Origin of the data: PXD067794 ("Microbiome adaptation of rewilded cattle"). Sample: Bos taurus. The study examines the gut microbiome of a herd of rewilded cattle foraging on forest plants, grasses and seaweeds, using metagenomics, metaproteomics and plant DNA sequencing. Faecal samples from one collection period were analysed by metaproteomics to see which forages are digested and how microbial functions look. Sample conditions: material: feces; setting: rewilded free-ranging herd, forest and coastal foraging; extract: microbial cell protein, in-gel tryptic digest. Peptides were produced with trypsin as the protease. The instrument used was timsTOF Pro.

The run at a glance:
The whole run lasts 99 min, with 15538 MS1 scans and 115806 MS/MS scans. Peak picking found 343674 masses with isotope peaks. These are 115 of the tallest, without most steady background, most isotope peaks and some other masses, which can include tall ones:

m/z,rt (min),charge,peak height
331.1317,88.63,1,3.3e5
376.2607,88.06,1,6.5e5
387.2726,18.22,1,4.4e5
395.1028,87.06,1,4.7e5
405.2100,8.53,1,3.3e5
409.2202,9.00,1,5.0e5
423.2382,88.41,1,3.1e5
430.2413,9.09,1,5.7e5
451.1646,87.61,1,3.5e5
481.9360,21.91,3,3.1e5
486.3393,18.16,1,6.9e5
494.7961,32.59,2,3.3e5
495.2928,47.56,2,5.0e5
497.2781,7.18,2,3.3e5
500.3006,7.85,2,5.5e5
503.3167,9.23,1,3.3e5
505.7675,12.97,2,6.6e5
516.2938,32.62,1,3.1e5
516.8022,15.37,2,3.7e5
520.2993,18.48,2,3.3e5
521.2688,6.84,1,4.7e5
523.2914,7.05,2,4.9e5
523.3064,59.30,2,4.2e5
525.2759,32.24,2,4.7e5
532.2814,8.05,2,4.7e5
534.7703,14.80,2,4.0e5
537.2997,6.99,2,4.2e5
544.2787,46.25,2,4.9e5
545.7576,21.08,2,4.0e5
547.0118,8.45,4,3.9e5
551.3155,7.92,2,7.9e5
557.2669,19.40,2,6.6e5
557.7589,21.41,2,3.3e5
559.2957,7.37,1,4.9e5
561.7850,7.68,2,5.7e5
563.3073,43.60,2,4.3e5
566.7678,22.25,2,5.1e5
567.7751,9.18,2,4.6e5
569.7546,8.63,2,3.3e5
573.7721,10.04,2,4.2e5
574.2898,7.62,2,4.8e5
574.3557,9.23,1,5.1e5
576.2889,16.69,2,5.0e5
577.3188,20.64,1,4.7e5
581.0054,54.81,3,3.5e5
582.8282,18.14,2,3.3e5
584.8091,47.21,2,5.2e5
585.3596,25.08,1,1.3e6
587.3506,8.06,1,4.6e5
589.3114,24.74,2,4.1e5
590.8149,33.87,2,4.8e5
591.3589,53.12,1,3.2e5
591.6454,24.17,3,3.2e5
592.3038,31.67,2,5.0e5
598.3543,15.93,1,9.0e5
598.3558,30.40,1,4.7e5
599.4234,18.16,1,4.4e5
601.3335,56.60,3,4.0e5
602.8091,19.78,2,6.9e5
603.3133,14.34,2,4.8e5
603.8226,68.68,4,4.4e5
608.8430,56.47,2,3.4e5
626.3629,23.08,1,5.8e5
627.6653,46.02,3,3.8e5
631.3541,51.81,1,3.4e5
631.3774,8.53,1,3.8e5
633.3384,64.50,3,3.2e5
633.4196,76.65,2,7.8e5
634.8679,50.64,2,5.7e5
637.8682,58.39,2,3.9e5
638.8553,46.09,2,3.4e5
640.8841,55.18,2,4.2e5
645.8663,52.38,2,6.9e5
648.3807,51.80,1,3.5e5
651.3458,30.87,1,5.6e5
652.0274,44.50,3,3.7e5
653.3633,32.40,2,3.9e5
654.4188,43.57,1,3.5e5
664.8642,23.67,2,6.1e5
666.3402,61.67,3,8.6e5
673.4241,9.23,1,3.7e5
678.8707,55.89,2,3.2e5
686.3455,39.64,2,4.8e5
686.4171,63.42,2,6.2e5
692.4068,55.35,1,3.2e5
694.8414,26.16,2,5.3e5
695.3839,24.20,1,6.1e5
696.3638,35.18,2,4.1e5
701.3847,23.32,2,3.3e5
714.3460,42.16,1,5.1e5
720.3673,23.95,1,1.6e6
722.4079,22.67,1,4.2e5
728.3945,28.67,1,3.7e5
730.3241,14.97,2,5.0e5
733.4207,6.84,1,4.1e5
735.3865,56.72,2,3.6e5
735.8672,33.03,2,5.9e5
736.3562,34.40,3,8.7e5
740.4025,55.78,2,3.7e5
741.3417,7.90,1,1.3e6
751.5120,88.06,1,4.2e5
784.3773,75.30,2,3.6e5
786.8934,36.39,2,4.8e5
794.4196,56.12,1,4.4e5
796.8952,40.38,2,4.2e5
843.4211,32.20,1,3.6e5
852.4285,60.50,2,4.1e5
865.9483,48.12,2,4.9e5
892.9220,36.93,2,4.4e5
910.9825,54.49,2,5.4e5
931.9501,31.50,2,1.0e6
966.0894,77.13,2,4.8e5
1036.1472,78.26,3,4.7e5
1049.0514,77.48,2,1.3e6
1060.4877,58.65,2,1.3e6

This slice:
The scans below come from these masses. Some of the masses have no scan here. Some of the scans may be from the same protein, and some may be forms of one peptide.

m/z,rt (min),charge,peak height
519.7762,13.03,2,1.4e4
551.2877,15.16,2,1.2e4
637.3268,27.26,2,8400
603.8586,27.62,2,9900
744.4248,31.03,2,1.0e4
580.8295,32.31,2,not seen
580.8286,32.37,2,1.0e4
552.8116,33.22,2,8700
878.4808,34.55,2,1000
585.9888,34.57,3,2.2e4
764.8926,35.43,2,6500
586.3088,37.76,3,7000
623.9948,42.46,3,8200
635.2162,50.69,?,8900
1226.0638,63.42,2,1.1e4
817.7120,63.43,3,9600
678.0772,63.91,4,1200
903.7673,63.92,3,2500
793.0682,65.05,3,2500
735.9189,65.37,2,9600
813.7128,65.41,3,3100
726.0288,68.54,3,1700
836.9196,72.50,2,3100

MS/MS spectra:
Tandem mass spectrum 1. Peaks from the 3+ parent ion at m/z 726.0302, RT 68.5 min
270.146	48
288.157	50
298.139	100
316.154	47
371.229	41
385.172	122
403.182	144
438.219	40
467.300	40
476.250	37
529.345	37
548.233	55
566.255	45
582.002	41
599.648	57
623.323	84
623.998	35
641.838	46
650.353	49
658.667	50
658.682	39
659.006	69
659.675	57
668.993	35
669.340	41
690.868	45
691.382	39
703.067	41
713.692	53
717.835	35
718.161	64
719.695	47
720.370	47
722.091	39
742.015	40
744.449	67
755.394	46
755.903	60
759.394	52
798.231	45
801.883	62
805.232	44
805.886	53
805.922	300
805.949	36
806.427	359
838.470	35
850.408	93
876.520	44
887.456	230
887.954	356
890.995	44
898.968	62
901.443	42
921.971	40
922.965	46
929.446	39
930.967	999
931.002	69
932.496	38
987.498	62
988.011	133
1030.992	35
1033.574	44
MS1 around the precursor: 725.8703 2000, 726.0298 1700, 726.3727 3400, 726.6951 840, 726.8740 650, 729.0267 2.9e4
Candidates:
  DSISYTELDFELIKM(ox)EVK (almost certain)
From: Olfactomedin 4 (OLFM4, F1MVJ8)
Peak labels:
- 930.97: y15^2
- 806.43: y13^2 isotope
- 887.95: y14^2 isotope
- 805.92: y13^2
- 887.46: y14^2
- 403.18: b4
- 385.17: b4-H2O
- 298.14: b3-H2O
- 898.97: y15-CH4SO^2
- 987.50: y16^2
- 548.23: b5-H2O
- 288.16: a3
- 650.35: y5
- 316.15: b3
- 755.39: y12^2
- 566.26: b5
- 690.87: y11^2
- 876.52: y7
- 901.44: b15^2
- 921.97: y15-H2O^2

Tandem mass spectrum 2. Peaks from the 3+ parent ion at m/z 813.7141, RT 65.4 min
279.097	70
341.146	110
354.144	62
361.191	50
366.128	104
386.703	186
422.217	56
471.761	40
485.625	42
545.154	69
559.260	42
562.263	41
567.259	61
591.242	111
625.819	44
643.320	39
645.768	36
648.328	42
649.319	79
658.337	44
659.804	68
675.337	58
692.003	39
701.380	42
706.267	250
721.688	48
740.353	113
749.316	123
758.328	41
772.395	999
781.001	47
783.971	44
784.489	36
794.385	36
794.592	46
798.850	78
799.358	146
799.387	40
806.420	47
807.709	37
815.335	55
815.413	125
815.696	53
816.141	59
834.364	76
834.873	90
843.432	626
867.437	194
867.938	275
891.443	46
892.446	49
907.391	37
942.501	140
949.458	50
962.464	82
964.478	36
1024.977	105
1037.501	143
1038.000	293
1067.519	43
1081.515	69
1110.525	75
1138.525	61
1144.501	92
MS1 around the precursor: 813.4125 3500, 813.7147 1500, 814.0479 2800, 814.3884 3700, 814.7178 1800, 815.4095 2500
Candidates:
  DYSPQDPGNGLYW(kyn)VAPLNTDGR (about even)
From: Olfactomedin 4 (OLFM4, F1MVJ8), if the peptide is right
Peak labels:
- 772.40: y7
- 843.43: y8
- 1038.00: y19^2 isotope
- 867.94: y16^2 isotope
- 706.27: b6
- 867.44: y16^2
- 386.70: y7^2
- 1037.50: y19^2
- 942.50: y9
- 591.24: b5
- 341.15: int PQD
- 366.13: b3
- 1144.50: b11
- 279.10: b2
- 354.14: int YW(kyn)
- 675.34: y6
- 422.22: y8^2
- 648.33: y11^2
- 562.26: y5
- 471.76: y9^2
- 692.00: y19^3
- 807.71: parent-H2O^3

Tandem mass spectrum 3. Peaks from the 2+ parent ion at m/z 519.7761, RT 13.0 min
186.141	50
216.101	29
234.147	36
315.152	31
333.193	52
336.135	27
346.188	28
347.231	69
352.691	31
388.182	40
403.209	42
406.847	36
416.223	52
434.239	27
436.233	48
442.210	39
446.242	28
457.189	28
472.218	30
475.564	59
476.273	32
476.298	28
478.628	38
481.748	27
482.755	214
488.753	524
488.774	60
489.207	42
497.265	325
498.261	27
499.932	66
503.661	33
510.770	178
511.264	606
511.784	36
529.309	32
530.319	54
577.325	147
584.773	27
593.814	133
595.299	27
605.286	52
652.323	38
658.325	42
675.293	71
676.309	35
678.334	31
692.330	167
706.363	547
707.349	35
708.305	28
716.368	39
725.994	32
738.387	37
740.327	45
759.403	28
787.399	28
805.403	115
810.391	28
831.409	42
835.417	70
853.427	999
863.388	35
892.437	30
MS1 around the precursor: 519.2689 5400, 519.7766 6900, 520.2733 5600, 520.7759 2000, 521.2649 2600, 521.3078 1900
Candidates:
  (cam)-KFETELSK (about even)
  K(cam)FETELSK (about even)
Positional isomers that this scan does not fully resolve.
From: Olfactomedin 4 (OLFM4, F1MVJ8)
Peak labels (first sequence):
- 853.43: y7
- 511.26: parent-NH3^2
- 706.36: y6
- 510.77: parent-H2O^2
- 692.33: b5
- 577.33: y5
- 805.40: b6
- 675.29: b5-NH3
- 835.42: y7-H2O
- 347.23: y3
- 333.19: b2
- 403.21: b6^2
- 234.15: y2
- 476.27: y4
- 892.44: b7
- 787.40: b6-H2O
- 434.24: a3

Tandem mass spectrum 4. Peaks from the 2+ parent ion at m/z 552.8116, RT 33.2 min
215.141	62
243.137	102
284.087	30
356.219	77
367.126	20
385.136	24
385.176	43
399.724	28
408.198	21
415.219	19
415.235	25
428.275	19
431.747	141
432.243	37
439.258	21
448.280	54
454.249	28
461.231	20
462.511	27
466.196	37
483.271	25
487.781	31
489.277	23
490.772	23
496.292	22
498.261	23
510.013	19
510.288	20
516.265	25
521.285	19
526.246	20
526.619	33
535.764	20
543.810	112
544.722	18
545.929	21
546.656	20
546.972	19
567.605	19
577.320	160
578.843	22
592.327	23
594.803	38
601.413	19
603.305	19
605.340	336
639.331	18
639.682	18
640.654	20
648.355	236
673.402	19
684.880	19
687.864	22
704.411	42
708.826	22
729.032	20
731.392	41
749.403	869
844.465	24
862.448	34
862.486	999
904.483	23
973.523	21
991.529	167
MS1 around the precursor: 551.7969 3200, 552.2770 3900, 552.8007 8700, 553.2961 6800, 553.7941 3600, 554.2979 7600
Candidates:
  LEITAQ(deam)TISK (almost certain)
From: Olfactomedin 4 (OLFM4, F1MVJ8)
Peak labels:
- 862.49: y8
- 749.40: y7
- 648.36: y6
- 991.53: y9
- 577.32: y5
- 431.75: y8^2
- 543.81: parent-H2O^2
- 243.14: b2
- 356.22: b3
- 215.14: a2
- 448.28: y4
- 731.39: y7-H2O
- 973.52: y9-H2O
- 439.26: b4-H2O
- 510.29: b5-H2O
- 415.22: int EITA
- 639.33: b6-H2O

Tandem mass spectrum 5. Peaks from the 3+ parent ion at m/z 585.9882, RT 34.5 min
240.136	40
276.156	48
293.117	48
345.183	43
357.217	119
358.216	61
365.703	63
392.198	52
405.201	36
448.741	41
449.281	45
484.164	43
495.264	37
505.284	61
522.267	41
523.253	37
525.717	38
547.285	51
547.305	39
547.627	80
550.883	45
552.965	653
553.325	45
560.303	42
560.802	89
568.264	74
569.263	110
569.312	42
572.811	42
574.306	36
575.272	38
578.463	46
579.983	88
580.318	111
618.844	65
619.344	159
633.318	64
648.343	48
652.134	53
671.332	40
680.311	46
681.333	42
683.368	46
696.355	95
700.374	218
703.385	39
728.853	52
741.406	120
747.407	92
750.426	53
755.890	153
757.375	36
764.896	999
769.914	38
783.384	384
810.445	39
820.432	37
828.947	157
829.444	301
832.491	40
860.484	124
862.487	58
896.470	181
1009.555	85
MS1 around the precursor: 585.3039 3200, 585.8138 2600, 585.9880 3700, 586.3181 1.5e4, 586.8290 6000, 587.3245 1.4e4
Candidates:
  VKEYVQLISKYEEK (almost certain)
From: Olfactomedin 4 (OLFM4, F1MVJ8)
Peak labels:
- 764.90: y12^2
- 552.97: y13^3
- 783.38: y6
- 829.44: y13^2 isotope
- 700.37: y11^2
- 896.47: y7
- 619.34: b5
- 828.95: y13^2
- 755.89: y12-H2O^2
- 860.48: b7
- 357.22: b3
- 580.32: parent-NH3^3
- 696.36: y5
- 747.41: b6
- 560.80: y9-NH3^2
- 579.98: parent-H2O^3
- 1009.56: y8
- 568.26: y4
- 618.84: y10^2
- 505.28: y8^2
- 392.20: y6^2
- 276.16: y2
- 560.30: y9-H2O^2
- 569.31: y9^2
- 448.74: y7^2
- 832.49: a7
- 820.43: y13-NH3^2
- 405.20: y3

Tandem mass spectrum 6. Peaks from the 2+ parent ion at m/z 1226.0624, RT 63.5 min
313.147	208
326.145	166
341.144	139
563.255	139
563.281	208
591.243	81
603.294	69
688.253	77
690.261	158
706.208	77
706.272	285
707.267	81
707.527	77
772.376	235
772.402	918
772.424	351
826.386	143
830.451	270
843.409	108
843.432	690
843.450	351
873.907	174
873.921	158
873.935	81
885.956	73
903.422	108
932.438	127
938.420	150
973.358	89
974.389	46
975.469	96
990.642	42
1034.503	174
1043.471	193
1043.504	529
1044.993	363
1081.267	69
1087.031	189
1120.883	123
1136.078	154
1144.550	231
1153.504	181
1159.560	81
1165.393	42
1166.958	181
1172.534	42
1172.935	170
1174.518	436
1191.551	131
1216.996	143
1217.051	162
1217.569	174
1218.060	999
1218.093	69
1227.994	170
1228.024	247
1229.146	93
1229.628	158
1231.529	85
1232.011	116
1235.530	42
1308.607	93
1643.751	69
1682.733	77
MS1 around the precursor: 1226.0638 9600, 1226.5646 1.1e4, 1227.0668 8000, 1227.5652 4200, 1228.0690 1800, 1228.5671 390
Candidates:
  DYSPQDPGNGLYW(ox)VAPLNTDGR (less likely)
  DYSPQDP(ox)GNGLYWVAPLNTDGR (less likely)
Positional isomers that this scan does not fully resolve.
From: Olfactomedin 4 (OLFM4, F1MVJ8), if the peptide is right
Peak labels (first sequence):
- 772.40: y7
- 843.43: y8
- 1043.50: y19^2
- 706.27: b6
- 1087.03: y20^2
- 1034.50: y19-H2O^2
- 1217.57: parent-NH3^2
- 326.15: int PGNG
- 1217.05: parent-H2O^2
- 341.14: int PQD
- 591.24: b5
- 1159.56: y21-H2O^2
- 688.25: b6-H2O
- 974.39: b9

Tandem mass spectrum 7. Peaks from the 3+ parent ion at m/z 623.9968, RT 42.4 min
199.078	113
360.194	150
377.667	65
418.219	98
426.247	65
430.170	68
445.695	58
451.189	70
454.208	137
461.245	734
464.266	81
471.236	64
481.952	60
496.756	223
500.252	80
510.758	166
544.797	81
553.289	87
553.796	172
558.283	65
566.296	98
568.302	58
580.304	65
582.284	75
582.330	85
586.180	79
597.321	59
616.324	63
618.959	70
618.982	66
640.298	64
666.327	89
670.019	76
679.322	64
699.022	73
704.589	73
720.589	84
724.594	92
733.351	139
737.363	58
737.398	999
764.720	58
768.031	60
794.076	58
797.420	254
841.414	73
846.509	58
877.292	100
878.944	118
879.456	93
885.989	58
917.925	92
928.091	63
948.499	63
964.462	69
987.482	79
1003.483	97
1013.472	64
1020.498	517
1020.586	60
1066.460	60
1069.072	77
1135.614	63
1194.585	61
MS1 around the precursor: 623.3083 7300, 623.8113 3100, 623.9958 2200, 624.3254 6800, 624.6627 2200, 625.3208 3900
Candidates:
  LYNTKDD(cam)LLLYTNAR (about even)
  LYNTK(cam)DDLLLYTNAR (less likely)
  LYNTKD(cam)DLLLYTNAR (less likely)
Positional isomers that this scan does not fully resolve.
From: Olfactomedin 4 (OLFM4, F1MVJ8), if the peptide is right
Peak labels (first sequence):
- 737.40: y6
- 461.25: y4
- 1020.50: b8
- 797.42: y13^2
- 510.76: b8^2
- 360.19: y3
- 454.21: b7^2
- 878.94: y14^2
- 1003.48: b8-NH3
- 558.28: b9-H2O^2
- 1135.61: y9
- 445.70: b7-NH3^2
- 568.30: y9^2

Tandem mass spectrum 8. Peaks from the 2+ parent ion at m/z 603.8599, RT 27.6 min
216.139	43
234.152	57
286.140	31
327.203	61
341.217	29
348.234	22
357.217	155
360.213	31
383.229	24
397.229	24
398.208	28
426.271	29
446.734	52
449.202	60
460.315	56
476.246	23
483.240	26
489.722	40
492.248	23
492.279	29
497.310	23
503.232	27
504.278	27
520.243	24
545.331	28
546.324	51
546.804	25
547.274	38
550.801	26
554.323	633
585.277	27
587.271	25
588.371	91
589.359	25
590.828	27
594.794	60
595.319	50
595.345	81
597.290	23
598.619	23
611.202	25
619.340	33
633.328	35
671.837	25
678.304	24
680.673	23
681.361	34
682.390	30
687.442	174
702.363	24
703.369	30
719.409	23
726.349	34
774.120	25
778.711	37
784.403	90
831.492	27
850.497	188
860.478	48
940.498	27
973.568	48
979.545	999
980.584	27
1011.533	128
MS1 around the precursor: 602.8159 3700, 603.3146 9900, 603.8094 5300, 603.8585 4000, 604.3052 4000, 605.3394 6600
Against scan 5, the neutral mass is about 549.24 Da lighter. Shared peaks include that scan's b3, b5 and b7. Moved by the same mass, divided by the ion's charge: that scan's y8 to 460.32 (y4 here), y13^2 to 554.32 (y9^2 here).
Candidates:
  VKEYVQLISK (almost certain)
From: Olfactomedin 4 (OLFM4, F1MVJ8)
Peak labels:
- 979.55: y8
- 554.32: y9^2
- 850.50: y7
- 687.44: y6
- 357.22: b3
- 588.37: y5
- 595.35: parent-NH3^2
- 460.32: y4
- 860.48: b7
- 973.57: b8
- 619.34: b5
- 341.22: int VQL
- 504.28: int YVQL
- 520.24: int EYVQ

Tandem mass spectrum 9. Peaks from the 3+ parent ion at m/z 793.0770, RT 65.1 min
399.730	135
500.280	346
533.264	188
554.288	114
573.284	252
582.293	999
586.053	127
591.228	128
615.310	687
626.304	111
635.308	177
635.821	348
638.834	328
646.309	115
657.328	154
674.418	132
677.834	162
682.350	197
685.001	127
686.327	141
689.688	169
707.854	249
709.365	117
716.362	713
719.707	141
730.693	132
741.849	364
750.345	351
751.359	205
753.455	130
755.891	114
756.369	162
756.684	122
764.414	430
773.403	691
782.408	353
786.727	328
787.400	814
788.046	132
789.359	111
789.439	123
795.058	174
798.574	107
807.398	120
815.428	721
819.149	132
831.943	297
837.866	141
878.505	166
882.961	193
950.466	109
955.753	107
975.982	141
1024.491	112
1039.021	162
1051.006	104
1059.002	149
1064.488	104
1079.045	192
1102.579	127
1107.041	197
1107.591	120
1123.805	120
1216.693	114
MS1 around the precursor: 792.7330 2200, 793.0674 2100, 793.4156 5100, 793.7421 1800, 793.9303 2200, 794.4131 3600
Candidates: unidentified

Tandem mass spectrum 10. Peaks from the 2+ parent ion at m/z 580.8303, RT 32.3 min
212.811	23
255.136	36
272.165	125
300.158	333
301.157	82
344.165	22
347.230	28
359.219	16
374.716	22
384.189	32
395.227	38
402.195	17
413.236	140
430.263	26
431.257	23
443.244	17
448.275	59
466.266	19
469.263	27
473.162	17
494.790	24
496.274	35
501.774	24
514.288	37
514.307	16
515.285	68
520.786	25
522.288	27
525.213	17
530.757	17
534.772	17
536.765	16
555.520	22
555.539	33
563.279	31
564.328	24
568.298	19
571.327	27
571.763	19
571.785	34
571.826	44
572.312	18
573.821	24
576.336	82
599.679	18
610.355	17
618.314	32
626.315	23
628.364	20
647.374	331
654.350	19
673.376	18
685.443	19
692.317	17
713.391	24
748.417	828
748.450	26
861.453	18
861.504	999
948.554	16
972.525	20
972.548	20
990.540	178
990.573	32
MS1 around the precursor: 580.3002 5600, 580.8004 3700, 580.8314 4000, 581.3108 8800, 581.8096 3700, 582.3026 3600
Candidates:
  (cam)-LEITAQTISK (more likely than not)
From: Olfactomedin 4 (OLFM4, F1MVJ8), if the peptide is right
Peak labels:
- 861.50: y8
- 748.42: y7
- 300.16: b2
- 647.37: y6
- 990.54: y9
- 413.24: b3
- 272.17: a2
- 576.34: y5
- 448.28: y4
- 571.83: parent-H2O^2
- 395.23: b3-H2O
- 514.29: b4
- 496.27: b4-H2O
- 347.23: y3
- 430.26: y4-H2O
- 713.39: b6
- 431.26: y8^2
- 374.72: y7^2
- 972.53: y9-H2O
- 572.31: parent-NH3^2

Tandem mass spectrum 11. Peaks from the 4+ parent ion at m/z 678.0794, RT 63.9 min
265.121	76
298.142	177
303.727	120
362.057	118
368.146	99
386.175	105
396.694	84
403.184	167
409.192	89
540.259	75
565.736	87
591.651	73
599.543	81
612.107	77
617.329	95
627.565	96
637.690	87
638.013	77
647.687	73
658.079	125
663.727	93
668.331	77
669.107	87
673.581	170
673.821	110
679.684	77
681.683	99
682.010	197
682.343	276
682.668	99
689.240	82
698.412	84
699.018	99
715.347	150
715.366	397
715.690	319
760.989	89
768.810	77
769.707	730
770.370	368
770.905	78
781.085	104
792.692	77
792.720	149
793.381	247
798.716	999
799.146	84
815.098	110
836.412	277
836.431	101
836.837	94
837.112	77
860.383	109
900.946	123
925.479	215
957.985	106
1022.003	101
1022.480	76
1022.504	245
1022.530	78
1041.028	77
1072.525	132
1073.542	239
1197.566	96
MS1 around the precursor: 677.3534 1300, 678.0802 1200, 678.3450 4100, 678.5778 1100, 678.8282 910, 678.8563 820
Relative to scan 1, this peptide measures about 533.22 Da heavier. Recurring here: that scan's b4. Moved by the same mass, divided by the ion's charge: scan 1's y12^2 to 1022.00 (y16^2 here), y13^2 to 1072.53 (y17^2 here), y15^2 to 1197.57 (y19^2 here).
Candidates:
  DSISYTELDFELIKM(ox)EVKEM(ox)EK (highly likely)
From: Olfactomedin 4 (OLFM4, F1MVJ8)
Peak labels:
- 798.72: y19^3
- 769.71: y18^3
- 836.41: y20^3
- 298.14: b3-H2O
- 673.58: parent-H2O^4
- 403.18: b4
- 715.35: y17^3
- 1072.53: y17^2
- 900.95: y14^2
- 673.82: parent-NH3^4
- 1022.00: y16^2
- 681.68: y16^3
- 627.57: y20^4
- 1197.57: y19^2

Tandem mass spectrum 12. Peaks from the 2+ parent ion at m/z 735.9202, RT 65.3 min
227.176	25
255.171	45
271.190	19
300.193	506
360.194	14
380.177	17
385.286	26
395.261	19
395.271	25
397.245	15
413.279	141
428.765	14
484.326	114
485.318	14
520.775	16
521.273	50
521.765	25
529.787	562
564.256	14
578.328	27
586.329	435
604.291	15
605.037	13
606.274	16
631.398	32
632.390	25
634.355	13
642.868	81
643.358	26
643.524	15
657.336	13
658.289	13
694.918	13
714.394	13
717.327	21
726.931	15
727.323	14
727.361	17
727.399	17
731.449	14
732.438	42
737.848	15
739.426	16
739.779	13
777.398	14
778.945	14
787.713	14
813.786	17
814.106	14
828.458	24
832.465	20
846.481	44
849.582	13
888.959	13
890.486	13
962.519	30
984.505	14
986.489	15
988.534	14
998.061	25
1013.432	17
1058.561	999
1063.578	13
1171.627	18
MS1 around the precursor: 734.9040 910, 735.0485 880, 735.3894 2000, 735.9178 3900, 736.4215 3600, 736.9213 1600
Candidates:
  SVILPDNTFPVLR (almost certain)
From: Olfactomedin 4 (OLFM4, F1MVJ8)
Peak labels:
- 1058.56: y9
- 529.79: y9^2
- 300.19: b3
- 586.33: y10^2
- 413.28: b4
- 484.33: y4
- 642.87: y11^2
- 521.27: y9-NH3^2
- 846.48: y7
- 732.44: y6
- 631.40: y5
- 227.18: int IL
- 828.46: y7-H2O
- 395.26: b4-H2O
- 1171.63: y10
- 727.40: parent-NH3^2
- 520.78: y9-H2O^2
- 634.36: y11-NH3^2

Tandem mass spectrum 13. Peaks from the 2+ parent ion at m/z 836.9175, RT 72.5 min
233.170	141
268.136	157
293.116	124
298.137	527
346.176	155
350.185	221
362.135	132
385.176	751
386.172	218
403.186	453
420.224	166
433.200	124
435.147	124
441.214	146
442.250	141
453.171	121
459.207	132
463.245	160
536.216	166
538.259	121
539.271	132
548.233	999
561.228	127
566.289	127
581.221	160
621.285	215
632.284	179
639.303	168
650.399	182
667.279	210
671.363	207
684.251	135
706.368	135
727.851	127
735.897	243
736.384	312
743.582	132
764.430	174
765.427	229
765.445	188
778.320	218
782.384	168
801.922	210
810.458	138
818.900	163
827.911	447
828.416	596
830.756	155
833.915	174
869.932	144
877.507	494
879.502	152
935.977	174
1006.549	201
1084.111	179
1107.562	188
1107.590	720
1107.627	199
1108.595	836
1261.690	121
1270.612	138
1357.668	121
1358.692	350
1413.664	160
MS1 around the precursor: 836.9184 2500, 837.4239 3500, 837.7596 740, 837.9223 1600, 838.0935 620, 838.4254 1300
Candidates:
  DSISYTELDFELIK (almost certain)
From: Olfactomedin 4 (OLFM4, F1MVJ8)
Peak labels:
- 548.23: b5-H2O
- 1108.60: y9 isotope
- 385.18: b4-H2O
- 1107.59: y9
- 828.42: parent-NH3^2
- 298.14: b3-H2O
- 877.51: y7
- 403.19: b4
- 827.91: parent-H2O^2
- 735.90: y12^2
- 778.32: b7-H2O
- 1006.55: y8
- 764.43: y6
- 1413.66: b12
- 1357.67: y11

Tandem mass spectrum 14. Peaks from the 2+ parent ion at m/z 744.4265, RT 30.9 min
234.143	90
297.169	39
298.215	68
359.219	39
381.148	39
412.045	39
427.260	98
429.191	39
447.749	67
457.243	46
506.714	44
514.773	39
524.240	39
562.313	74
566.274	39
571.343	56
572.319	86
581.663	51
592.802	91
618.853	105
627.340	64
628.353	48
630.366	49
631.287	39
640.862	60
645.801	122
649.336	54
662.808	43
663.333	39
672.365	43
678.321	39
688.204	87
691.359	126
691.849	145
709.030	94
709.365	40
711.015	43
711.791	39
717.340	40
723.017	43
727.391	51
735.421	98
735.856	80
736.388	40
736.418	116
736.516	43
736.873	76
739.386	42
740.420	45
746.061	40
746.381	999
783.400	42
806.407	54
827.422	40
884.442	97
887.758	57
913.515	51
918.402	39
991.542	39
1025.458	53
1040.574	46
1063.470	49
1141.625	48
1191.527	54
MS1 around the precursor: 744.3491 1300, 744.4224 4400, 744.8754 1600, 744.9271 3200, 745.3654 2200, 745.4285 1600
Candidates:
  VERLEITAQTISK (highly likely)
From: Olfactomedin 4 (OLFM4, F1MVJ8)
Peak labels:
- 618.85: b11-H2O^2
- 735.42: parent-H2O^2
- 234.14: y2
- 562.31: b10-H2O^2
- 447.75: b8-H2O^2
- 627.34: b5
- 630.37: y11^2
- 1141.63: b10
- 1040.57: b9
- 740.42: b6

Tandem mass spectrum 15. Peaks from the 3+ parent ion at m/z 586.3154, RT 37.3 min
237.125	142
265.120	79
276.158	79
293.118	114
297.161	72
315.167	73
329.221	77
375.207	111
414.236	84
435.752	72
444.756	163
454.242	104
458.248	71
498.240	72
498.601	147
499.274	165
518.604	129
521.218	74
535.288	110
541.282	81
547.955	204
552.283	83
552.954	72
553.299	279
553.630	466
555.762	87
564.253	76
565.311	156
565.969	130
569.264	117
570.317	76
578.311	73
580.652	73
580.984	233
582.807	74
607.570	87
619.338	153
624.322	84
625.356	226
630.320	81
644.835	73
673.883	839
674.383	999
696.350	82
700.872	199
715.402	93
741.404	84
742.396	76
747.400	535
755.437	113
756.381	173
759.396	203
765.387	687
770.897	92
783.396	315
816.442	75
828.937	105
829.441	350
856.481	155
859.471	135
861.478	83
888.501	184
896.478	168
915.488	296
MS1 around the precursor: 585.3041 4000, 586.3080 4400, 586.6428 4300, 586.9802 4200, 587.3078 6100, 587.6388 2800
Relative to scan 5, the neutral mass is about 0.98 Da heavier. Shared peaks include that scan's b5, y2, y5, y6 and y7. Shifted by that mass, divided by the ion's charge: scan 5's b7 to 861.48, y11^2 to 700.87, y12^2 to 765.39, y13^2 to 829.44, y13^3 to 553.30.
Candidates:
  VKEYVQ(deam)LISKYEEK (more likely than not)
From: Olfactomedin 4 (OLFM4, F1MVJ8), if the peptide is right
Peak labels:
- 765.39: y12^2
- 553.63: y13^3 isotope
- 829.44: y13^2
- 783.40: y6
- 553.30: y13^3
- 700.87: y11^2
- 756.38: y12-H2O^2
- 896.48: y7
- 619.34: b5
- 741.40: b12^2
- 861.48: b7
- 696.35: y5
- 276.16: y2
- 329.22: a3
- 580.65: parent-NH3^3

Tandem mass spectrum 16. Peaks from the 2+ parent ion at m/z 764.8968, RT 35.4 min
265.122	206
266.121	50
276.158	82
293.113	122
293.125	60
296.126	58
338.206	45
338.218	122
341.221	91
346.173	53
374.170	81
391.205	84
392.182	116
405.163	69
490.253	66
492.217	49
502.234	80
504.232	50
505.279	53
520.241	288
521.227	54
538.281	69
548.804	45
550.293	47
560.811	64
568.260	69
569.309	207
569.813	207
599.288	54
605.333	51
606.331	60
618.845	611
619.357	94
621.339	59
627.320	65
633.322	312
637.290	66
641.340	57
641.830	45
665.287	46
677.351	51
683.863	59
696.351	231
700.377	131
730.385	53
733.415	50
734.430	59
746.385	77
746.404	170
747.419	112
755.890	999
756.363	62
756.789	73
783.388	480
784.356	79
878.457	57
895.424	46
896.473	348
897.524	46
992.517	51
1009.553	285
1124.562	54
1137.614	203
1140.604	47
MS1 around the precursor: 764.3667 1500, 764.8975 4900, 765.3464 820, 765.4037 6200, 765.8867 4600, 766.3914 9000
Relative to scan 5, this peptide measures about 227.16 Da lighter. Recurring here: that scan's y5, y6, y7, y8, y8^2, y9^2, y10^2 and y11^2. Moved by the same mass: scan 5's b5 to 392.18 (b3 here), b6 to 520.24 (b4 here), b7 to 633.32 (b5 here).
Candidates:
  EYVQLISKYEEK (almost certain)
From: Olfactomedin 4 (OLFM4, F1MVJ8)
Peak labels:
- 755.89: parent-H2O^2
- 618.85: y10^2
- 783.39: y6
- 896.47: y7
- 633.32: b5
- 520.24: b4
- 1009.55: y8
- 696.35: y5
- 569.31: y9^2
- 569.81: y9^2 isotope
- 265.12: a2
- 1137.61: y9
- 746.40: b6
- 700.38: y11^2
- 293.11: b2
- 392.18: b3
- 341.22: int VQL
- 276.16: y2
- 374.17: b3-H2O
- 502.23: b4-H2O
- 568.26: y4
- 627.32: b10^2
- 878.46: y7-H2O
- 505.28: y8^2
- 992.52: y8-NH3

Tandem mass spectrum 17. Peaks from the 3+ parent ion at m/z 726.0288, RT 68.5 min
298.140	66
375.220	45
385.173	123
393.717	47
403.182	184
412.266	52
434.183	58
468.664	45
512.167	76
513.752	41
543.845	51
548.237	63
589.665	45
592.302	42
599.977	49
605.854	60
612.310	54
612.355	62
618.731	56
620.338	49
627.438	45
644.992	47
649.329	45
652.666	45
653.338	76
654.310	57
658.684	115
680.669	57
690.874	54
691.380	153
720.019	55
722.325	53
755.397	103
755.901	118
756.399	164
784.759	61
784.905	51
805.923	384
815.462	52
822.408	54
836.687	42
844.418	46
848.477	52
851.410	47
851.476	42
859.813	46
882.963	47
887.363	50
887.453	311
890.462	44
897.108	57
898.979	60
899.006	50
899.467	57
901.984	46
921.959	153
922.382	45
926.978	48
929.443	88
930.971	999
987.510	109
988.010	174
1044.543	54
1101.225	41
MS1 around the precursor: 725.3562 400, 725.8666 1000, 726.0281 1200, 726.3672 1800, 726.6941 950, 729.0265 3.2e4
Same precursor as scan 1 and at about the same time. The peaks in common include scan 1's b4, y11^2, y12^2, y13^2, y14^2, y15^2 and y16^2.
Candidates:
  DSISYTELDFELIKM(ox)EVK (highly likely)
From: Olfactomedin 4 (OLFM4, F1MVJ8)
Peak labels:
- 930.97: y15^2
- 805.92: y13^2
- 887.45: y14^2
- 403.18: b4
- 988.01: y16^2 isotope
- 756.40: y12^2 2nd isotope
- 921.96: y15-H2O^2
- 385.17: b4-H2O
- 755.90: y12^2 isotope
- 987.51: y16^2
- 755.40: y12^2
- 298.14: b3-H2O
- 548.24: b5-H2O
- 720.02: parent-H2O^3
- 690.87: y11^2
- 375.22: y3

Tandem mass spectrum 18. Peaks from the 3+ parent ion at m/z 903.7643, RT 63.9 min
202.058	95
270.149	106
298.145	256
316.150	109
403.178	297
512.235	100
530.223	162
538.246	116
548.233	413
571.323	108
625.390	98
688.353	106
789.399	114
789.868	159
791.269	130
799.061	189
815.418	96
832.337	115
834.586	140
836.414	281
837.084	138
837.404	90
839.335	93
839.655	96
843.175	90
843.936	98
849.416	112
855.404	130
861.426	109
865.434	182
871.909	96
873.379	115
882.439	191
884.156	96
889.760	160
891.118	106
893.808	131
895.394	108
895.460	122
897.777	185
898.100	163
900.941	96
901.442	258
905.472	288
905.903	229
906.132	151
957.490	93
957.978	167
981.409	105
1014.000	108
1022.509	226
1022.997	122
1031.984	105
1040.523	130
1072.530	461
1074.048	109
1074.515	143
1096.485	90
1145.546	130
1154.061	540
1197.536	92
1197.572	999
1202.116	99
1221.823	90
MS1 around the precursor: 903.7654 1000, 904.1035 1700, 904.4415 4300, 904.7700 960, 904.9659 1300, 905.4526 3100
Same neutral mass as scan 11, at another charge and at about the same time. Shared peaks include that scan's b4, y14^2, y17^2, y19^2 and y20^3.
Candidates:
  DSISYTELDFELIKM(ox)EVKEM(ox)EK (highly likely)
From: Olfactomedin 4 (OLFM4, F1MVJ8)
Peak labels:
- 1197.57: y19^2
- 1154.06: y18^2
- 1072.53: y17^2
- 548.23: b5-H2O
- 403.18: b4
- 836.41: y20^3
- 901.44: b15^2
- 298.15: b3-H2O
- 882.44: parent-CH4SO^3
- 897.78: parent-H2O^3
- 898.10: parent-NH3^3
- 1040.52: y17-CH4SO^2
- 1145.55: y18-NH3^2
- 316.15: b3
- 900.94: y14^2
- 957.49: y15^2

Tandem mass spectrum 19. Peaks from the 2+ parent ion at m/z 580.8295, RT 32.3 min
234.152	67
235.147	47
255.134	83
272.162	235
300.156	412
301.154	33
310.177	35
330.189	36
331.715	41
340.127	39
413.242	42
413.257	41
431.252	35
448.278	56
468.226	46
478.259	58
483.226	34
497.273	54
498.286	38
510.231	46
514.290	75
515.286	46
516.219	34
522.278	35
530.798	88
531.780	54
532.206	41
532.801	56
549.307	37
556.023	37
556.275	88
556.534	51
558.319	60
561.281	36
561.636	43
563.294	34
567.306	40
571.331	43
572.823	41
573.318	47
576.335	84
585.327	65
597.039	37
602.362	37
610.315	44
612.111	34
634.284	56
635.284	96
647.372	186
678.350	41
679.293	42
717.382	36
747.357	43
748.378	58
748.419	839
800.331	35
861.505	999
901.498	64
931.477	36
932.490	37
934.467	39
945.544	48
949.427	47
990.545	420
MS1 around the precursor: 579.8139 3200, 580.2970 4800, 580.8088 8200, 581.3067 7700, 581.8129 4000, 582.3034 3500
Candidates:
  (cam)-LEITAQTISK (highly likely)
From: Olfactomedin 4 (OLFM4, F1MVJ8)
Peak labels:
- 861.51: y8
- 748.42: y7
- 990.55: y9
- 300.16: b2
- 272.16: a2
- 647.37: y6
- 576.34: y5
- 514.29: b4
- 585.33: b5
- 558.32: y5-H2O
- 448.28: y4
- 413.24: b3
- 567.31: b5-H2O
- 431.25: y8^2
- 301.15: int TAQ

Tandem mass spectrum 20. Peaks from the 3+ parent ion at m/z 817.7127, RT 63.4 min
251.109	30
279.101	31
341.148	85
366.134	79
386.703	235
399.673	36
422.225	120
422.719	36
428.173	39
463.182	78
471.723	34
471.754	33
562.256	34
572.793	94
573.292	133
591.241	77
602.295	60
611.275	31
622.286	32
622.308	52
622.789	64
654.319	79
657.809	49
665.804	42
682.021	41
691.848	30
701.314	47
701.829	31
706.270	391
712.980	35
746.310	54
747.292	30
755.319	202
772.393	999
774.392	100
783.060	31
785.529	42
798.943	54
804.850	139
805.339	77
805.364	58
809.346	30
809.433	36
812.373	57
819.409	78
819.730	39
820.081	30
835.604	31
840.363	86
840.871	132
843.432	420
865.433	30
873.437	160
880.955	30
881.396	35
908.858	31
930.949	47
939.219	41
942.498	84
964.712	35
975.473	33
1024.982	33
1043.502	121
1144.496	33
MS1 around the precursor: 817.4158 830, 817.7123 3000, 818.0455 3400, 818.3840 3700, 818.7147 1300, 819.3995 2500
Candidates:
  DYSPQDPGNGLYW(ox)VAPLNTDGR (highly likely)
From: Olfactomedin 4 (OLFM4, F1MVJ8)
Peak labels:
- 772.39: y7
- 843.43: y8
- 706.27: b6
- 386.70: y7^2
- 873.44: y16^2
- 573.29: y10^2 isotope
- 1043.50: y19^2
- 422.23: y8^2
- 572.79: y10^2
- 341.15: int PQD
- 942.50: y9
- 366.13: b3
- 654.32: y11^2
- 463.18: b4
- 591.24: b5
- 602.30: int PGNGLY
- 930.95: y17^2
- 562.26: y5
- 471.75: y9^2
- 1144.50: b11
- 279.10: b2

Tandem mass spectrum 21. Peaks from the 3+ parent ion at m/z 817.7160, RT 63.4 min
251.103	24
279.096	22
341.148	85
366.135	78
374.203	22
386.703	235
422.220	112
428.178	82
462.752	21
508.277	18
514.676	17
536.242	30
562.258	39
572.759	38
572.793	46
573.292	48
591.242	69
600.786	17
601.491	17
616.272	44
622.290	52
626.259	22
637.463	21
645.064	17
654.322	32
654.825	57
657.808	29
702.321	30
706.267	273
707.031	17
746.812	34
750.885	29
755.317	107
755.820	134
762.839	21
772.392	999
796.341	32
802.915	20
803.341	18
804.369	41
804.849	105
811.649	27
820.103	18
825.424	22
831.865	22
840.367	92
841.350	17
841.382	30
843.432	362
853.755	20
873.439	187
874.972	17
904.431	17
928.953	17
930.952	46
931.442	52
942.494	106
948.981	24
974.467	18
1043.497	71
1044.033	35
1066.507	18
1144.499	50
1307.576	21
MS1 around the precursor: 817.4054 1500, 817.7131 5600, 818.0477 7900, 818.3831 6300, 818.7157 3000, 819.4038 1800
Candidates:
  DYSPQDPGNGLYW(ox)VAPLNTDGR (about even)
From: Olfactomedin 4 (OLFM4, F1MVJ8), if the peptide is right
Peak labels:
- 772.39: y7
- 843.43: y8
- 706.27: b6
- 386.70: y7^2
- 873.44: y16^2
- 422.22: y8^2
- 942.49: y9
- 341.15: int PQD
- 428.18: int SPQD
- 366.14: b3
- 1043.50: y19^2
- 591.24: b5
- 1144.50: b11
- 573.29: y10^2 isotope
- 572.79: y10^2
- 930.95: y17^2
- 562.26: y5
- 654.32: y11^2
- 251.10: a2
- 279.10: b2
- 825.42: y8-H2O
- 462.75: y9-H2O^2
- 1307.58: b12

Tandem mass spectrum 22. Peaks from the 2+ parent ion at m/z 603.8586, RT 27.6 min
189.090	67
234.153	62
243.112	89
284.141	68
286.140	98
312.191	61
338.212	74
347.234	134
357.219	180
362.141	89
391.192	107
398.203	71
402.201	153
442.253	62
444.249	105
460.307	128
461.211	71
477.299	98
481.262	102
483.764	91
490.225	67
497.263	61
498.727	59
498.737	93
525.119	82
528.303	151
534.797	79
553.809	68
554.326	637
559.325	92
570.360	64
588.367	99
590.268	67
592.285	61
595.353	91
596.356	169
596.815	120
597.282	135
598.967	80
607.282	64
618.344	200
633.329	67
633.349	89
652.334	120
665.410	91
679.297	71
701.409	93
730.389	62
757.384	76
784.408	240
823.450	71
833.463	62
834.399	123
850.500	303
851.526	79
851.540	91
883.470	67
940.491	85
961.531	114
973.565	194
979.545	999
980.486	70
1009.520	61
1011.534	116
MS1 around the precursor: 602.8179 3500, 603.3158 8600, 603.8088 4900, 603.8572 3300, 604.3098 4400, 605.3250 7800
Same precursor as scan 8 and at about the same time. Recurring here: scan 8's b3, b8, y4, y5, y7, y8 and y9^2.
Candidates:
  VKEYVQLISK (almost certain)
From: Olfactomedin 4 (OLFM4, F1MVJ8)
Peak labels:
- 979.55: y8
- 554.33: y9^2
- 850.50: y7
- 973.57: b8
- 357.22: b3
- 347.23: y3
- 460.31: y4
- 961.53: y8-H2O
- 481.26: y8-H2O^2
- 588.37: y5
- 595.35: parent-NH3^2
- 570.36: y5-H2O
- 730.39: b6-NH3
- 833.46: y7-NH3

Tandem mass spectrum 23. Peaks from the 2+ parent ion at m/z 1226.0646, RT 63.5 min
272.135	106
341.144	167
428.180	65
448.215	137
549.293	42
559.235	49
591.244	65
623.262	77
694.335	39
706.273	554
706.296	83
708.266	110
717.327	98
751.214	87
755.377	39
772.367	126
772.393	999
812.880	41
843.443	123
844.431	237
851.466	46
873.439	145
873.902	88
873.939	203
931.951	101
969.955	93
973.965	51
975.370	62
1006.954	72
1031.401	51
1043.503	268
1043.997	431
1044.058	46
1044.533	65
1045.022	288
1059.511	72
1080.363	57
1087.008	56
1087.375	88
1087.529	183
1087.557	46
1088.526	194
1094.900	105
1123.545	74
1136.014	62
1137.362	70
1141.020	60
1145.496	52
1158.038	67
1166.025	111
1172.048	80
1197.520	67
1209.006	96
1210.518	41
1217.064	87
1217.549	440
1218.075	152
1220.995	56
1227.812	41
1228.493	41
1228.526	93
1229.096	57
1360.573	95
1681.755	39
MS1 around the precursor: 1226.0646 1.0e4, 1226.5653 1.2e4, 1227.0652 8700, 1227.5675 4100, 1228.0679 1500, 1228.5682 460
Candidates:
  DYSPQDPGNGLYW(ox)VAPLNTDGR (less likely)
  DYSPQDP(ox)GNGLYWVAPLNTDGR (less likely)
Positional isomers that this scan does not fully resolve.
From: Olfactomedin 4 (OLFM4, F1MVJ8), if the peptide is right
Peak labels (first sequence):
- 772.39: y7
- 706.27: b6
- 1217.55: parent-NH3^2
- 1044.00: y19^2 isotope
- 1043.50: y19^2
- 873.94: y16^2 isotope
- 341.14: int PQD
- 873.44: y16^2
- 448.22: y4
- 843.44: y8
- 1217.06: parent-H2O^2
- 428.18: int SPQD
- 591.24: b5
- 1087.01: y20^2
- 1031.40: b10
- 755.38: y7-NH3

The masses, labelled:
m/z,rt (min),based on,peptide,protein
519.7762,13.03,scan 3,(cam)-KFETELSK (site uncertain),OLFM4
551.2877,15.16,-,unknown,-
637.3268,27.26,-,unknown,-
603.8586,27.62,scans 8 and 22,VKEYVQLISK,OLFM4
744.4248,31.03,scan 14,VERLEITAQTISK,OLFM4
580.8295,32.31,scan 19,(cam)-LEITAQTISK,OLFM4
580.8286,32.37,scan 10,(cam)-LEITAQTISK (uncertain),"OLFM4, if the peptide is right"
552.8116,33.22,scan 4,LEITAQ(deam)TISK,OLFM4
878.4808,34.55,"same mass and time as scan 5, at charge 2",VKEYVQLISKYEEK,OLFM4
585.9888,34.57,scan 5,VKEYVQLISKYEEK,OLFM4
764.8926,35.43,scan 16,EYVQLISKYEEK,OLFM4
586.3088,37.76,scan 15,VKEYVQ(deam)LISKYEEK (uncertain),"OLFM4, if the peptide is right"
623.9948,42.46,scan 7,LYNTKDD(cam)LLLYTNAR (only a guess),"OLFM4, if the peptide is right"
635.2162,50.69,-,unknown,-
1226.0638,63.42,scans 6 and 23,DYSPQDPGNGLYW(ox)VAPLNTDGR (only a guess),"OLFM4, if the peptide is right"
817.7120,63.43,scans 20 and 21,DYSPQDPGNGLYW(ox)VAPLNTDGR,OLFM4
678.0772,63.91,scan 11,DSISYTELDFELIKM(ox)EVKEM(ox)EK,OLFM4
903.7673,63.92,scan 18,DSISYTELDFELIKM(ox)EVKEM(ox)EK,OLFM4
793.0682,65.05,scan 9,unknown,-
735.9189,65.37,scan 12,SVILPDNTFPVLR,OLFM4
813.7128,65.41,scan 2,DYSPQDPGNGLYW(kyn)VAPLNTDGR (only a guess),"OLFM4, if the peptide is right"
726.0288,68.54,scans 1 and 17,DSISYTELDFELIKM(ox)EVK,OLFM4
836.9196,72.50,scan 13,DSISYTELDFELIK,OLFM4

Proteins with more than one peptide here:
- Scans 1, 3, 4, 5, 8, 11, 12, 13, 14, 16, 17, 18, 19, 20 and 22: 11 peptides of Olfactomedin 4 (OLFM4, F1MVJ8). These scans cover residues 119-166, 180-201 and 307-328 of its 540 residues. Scans 2, 6, 7, 10, 15, 21 and 23 may belong here too.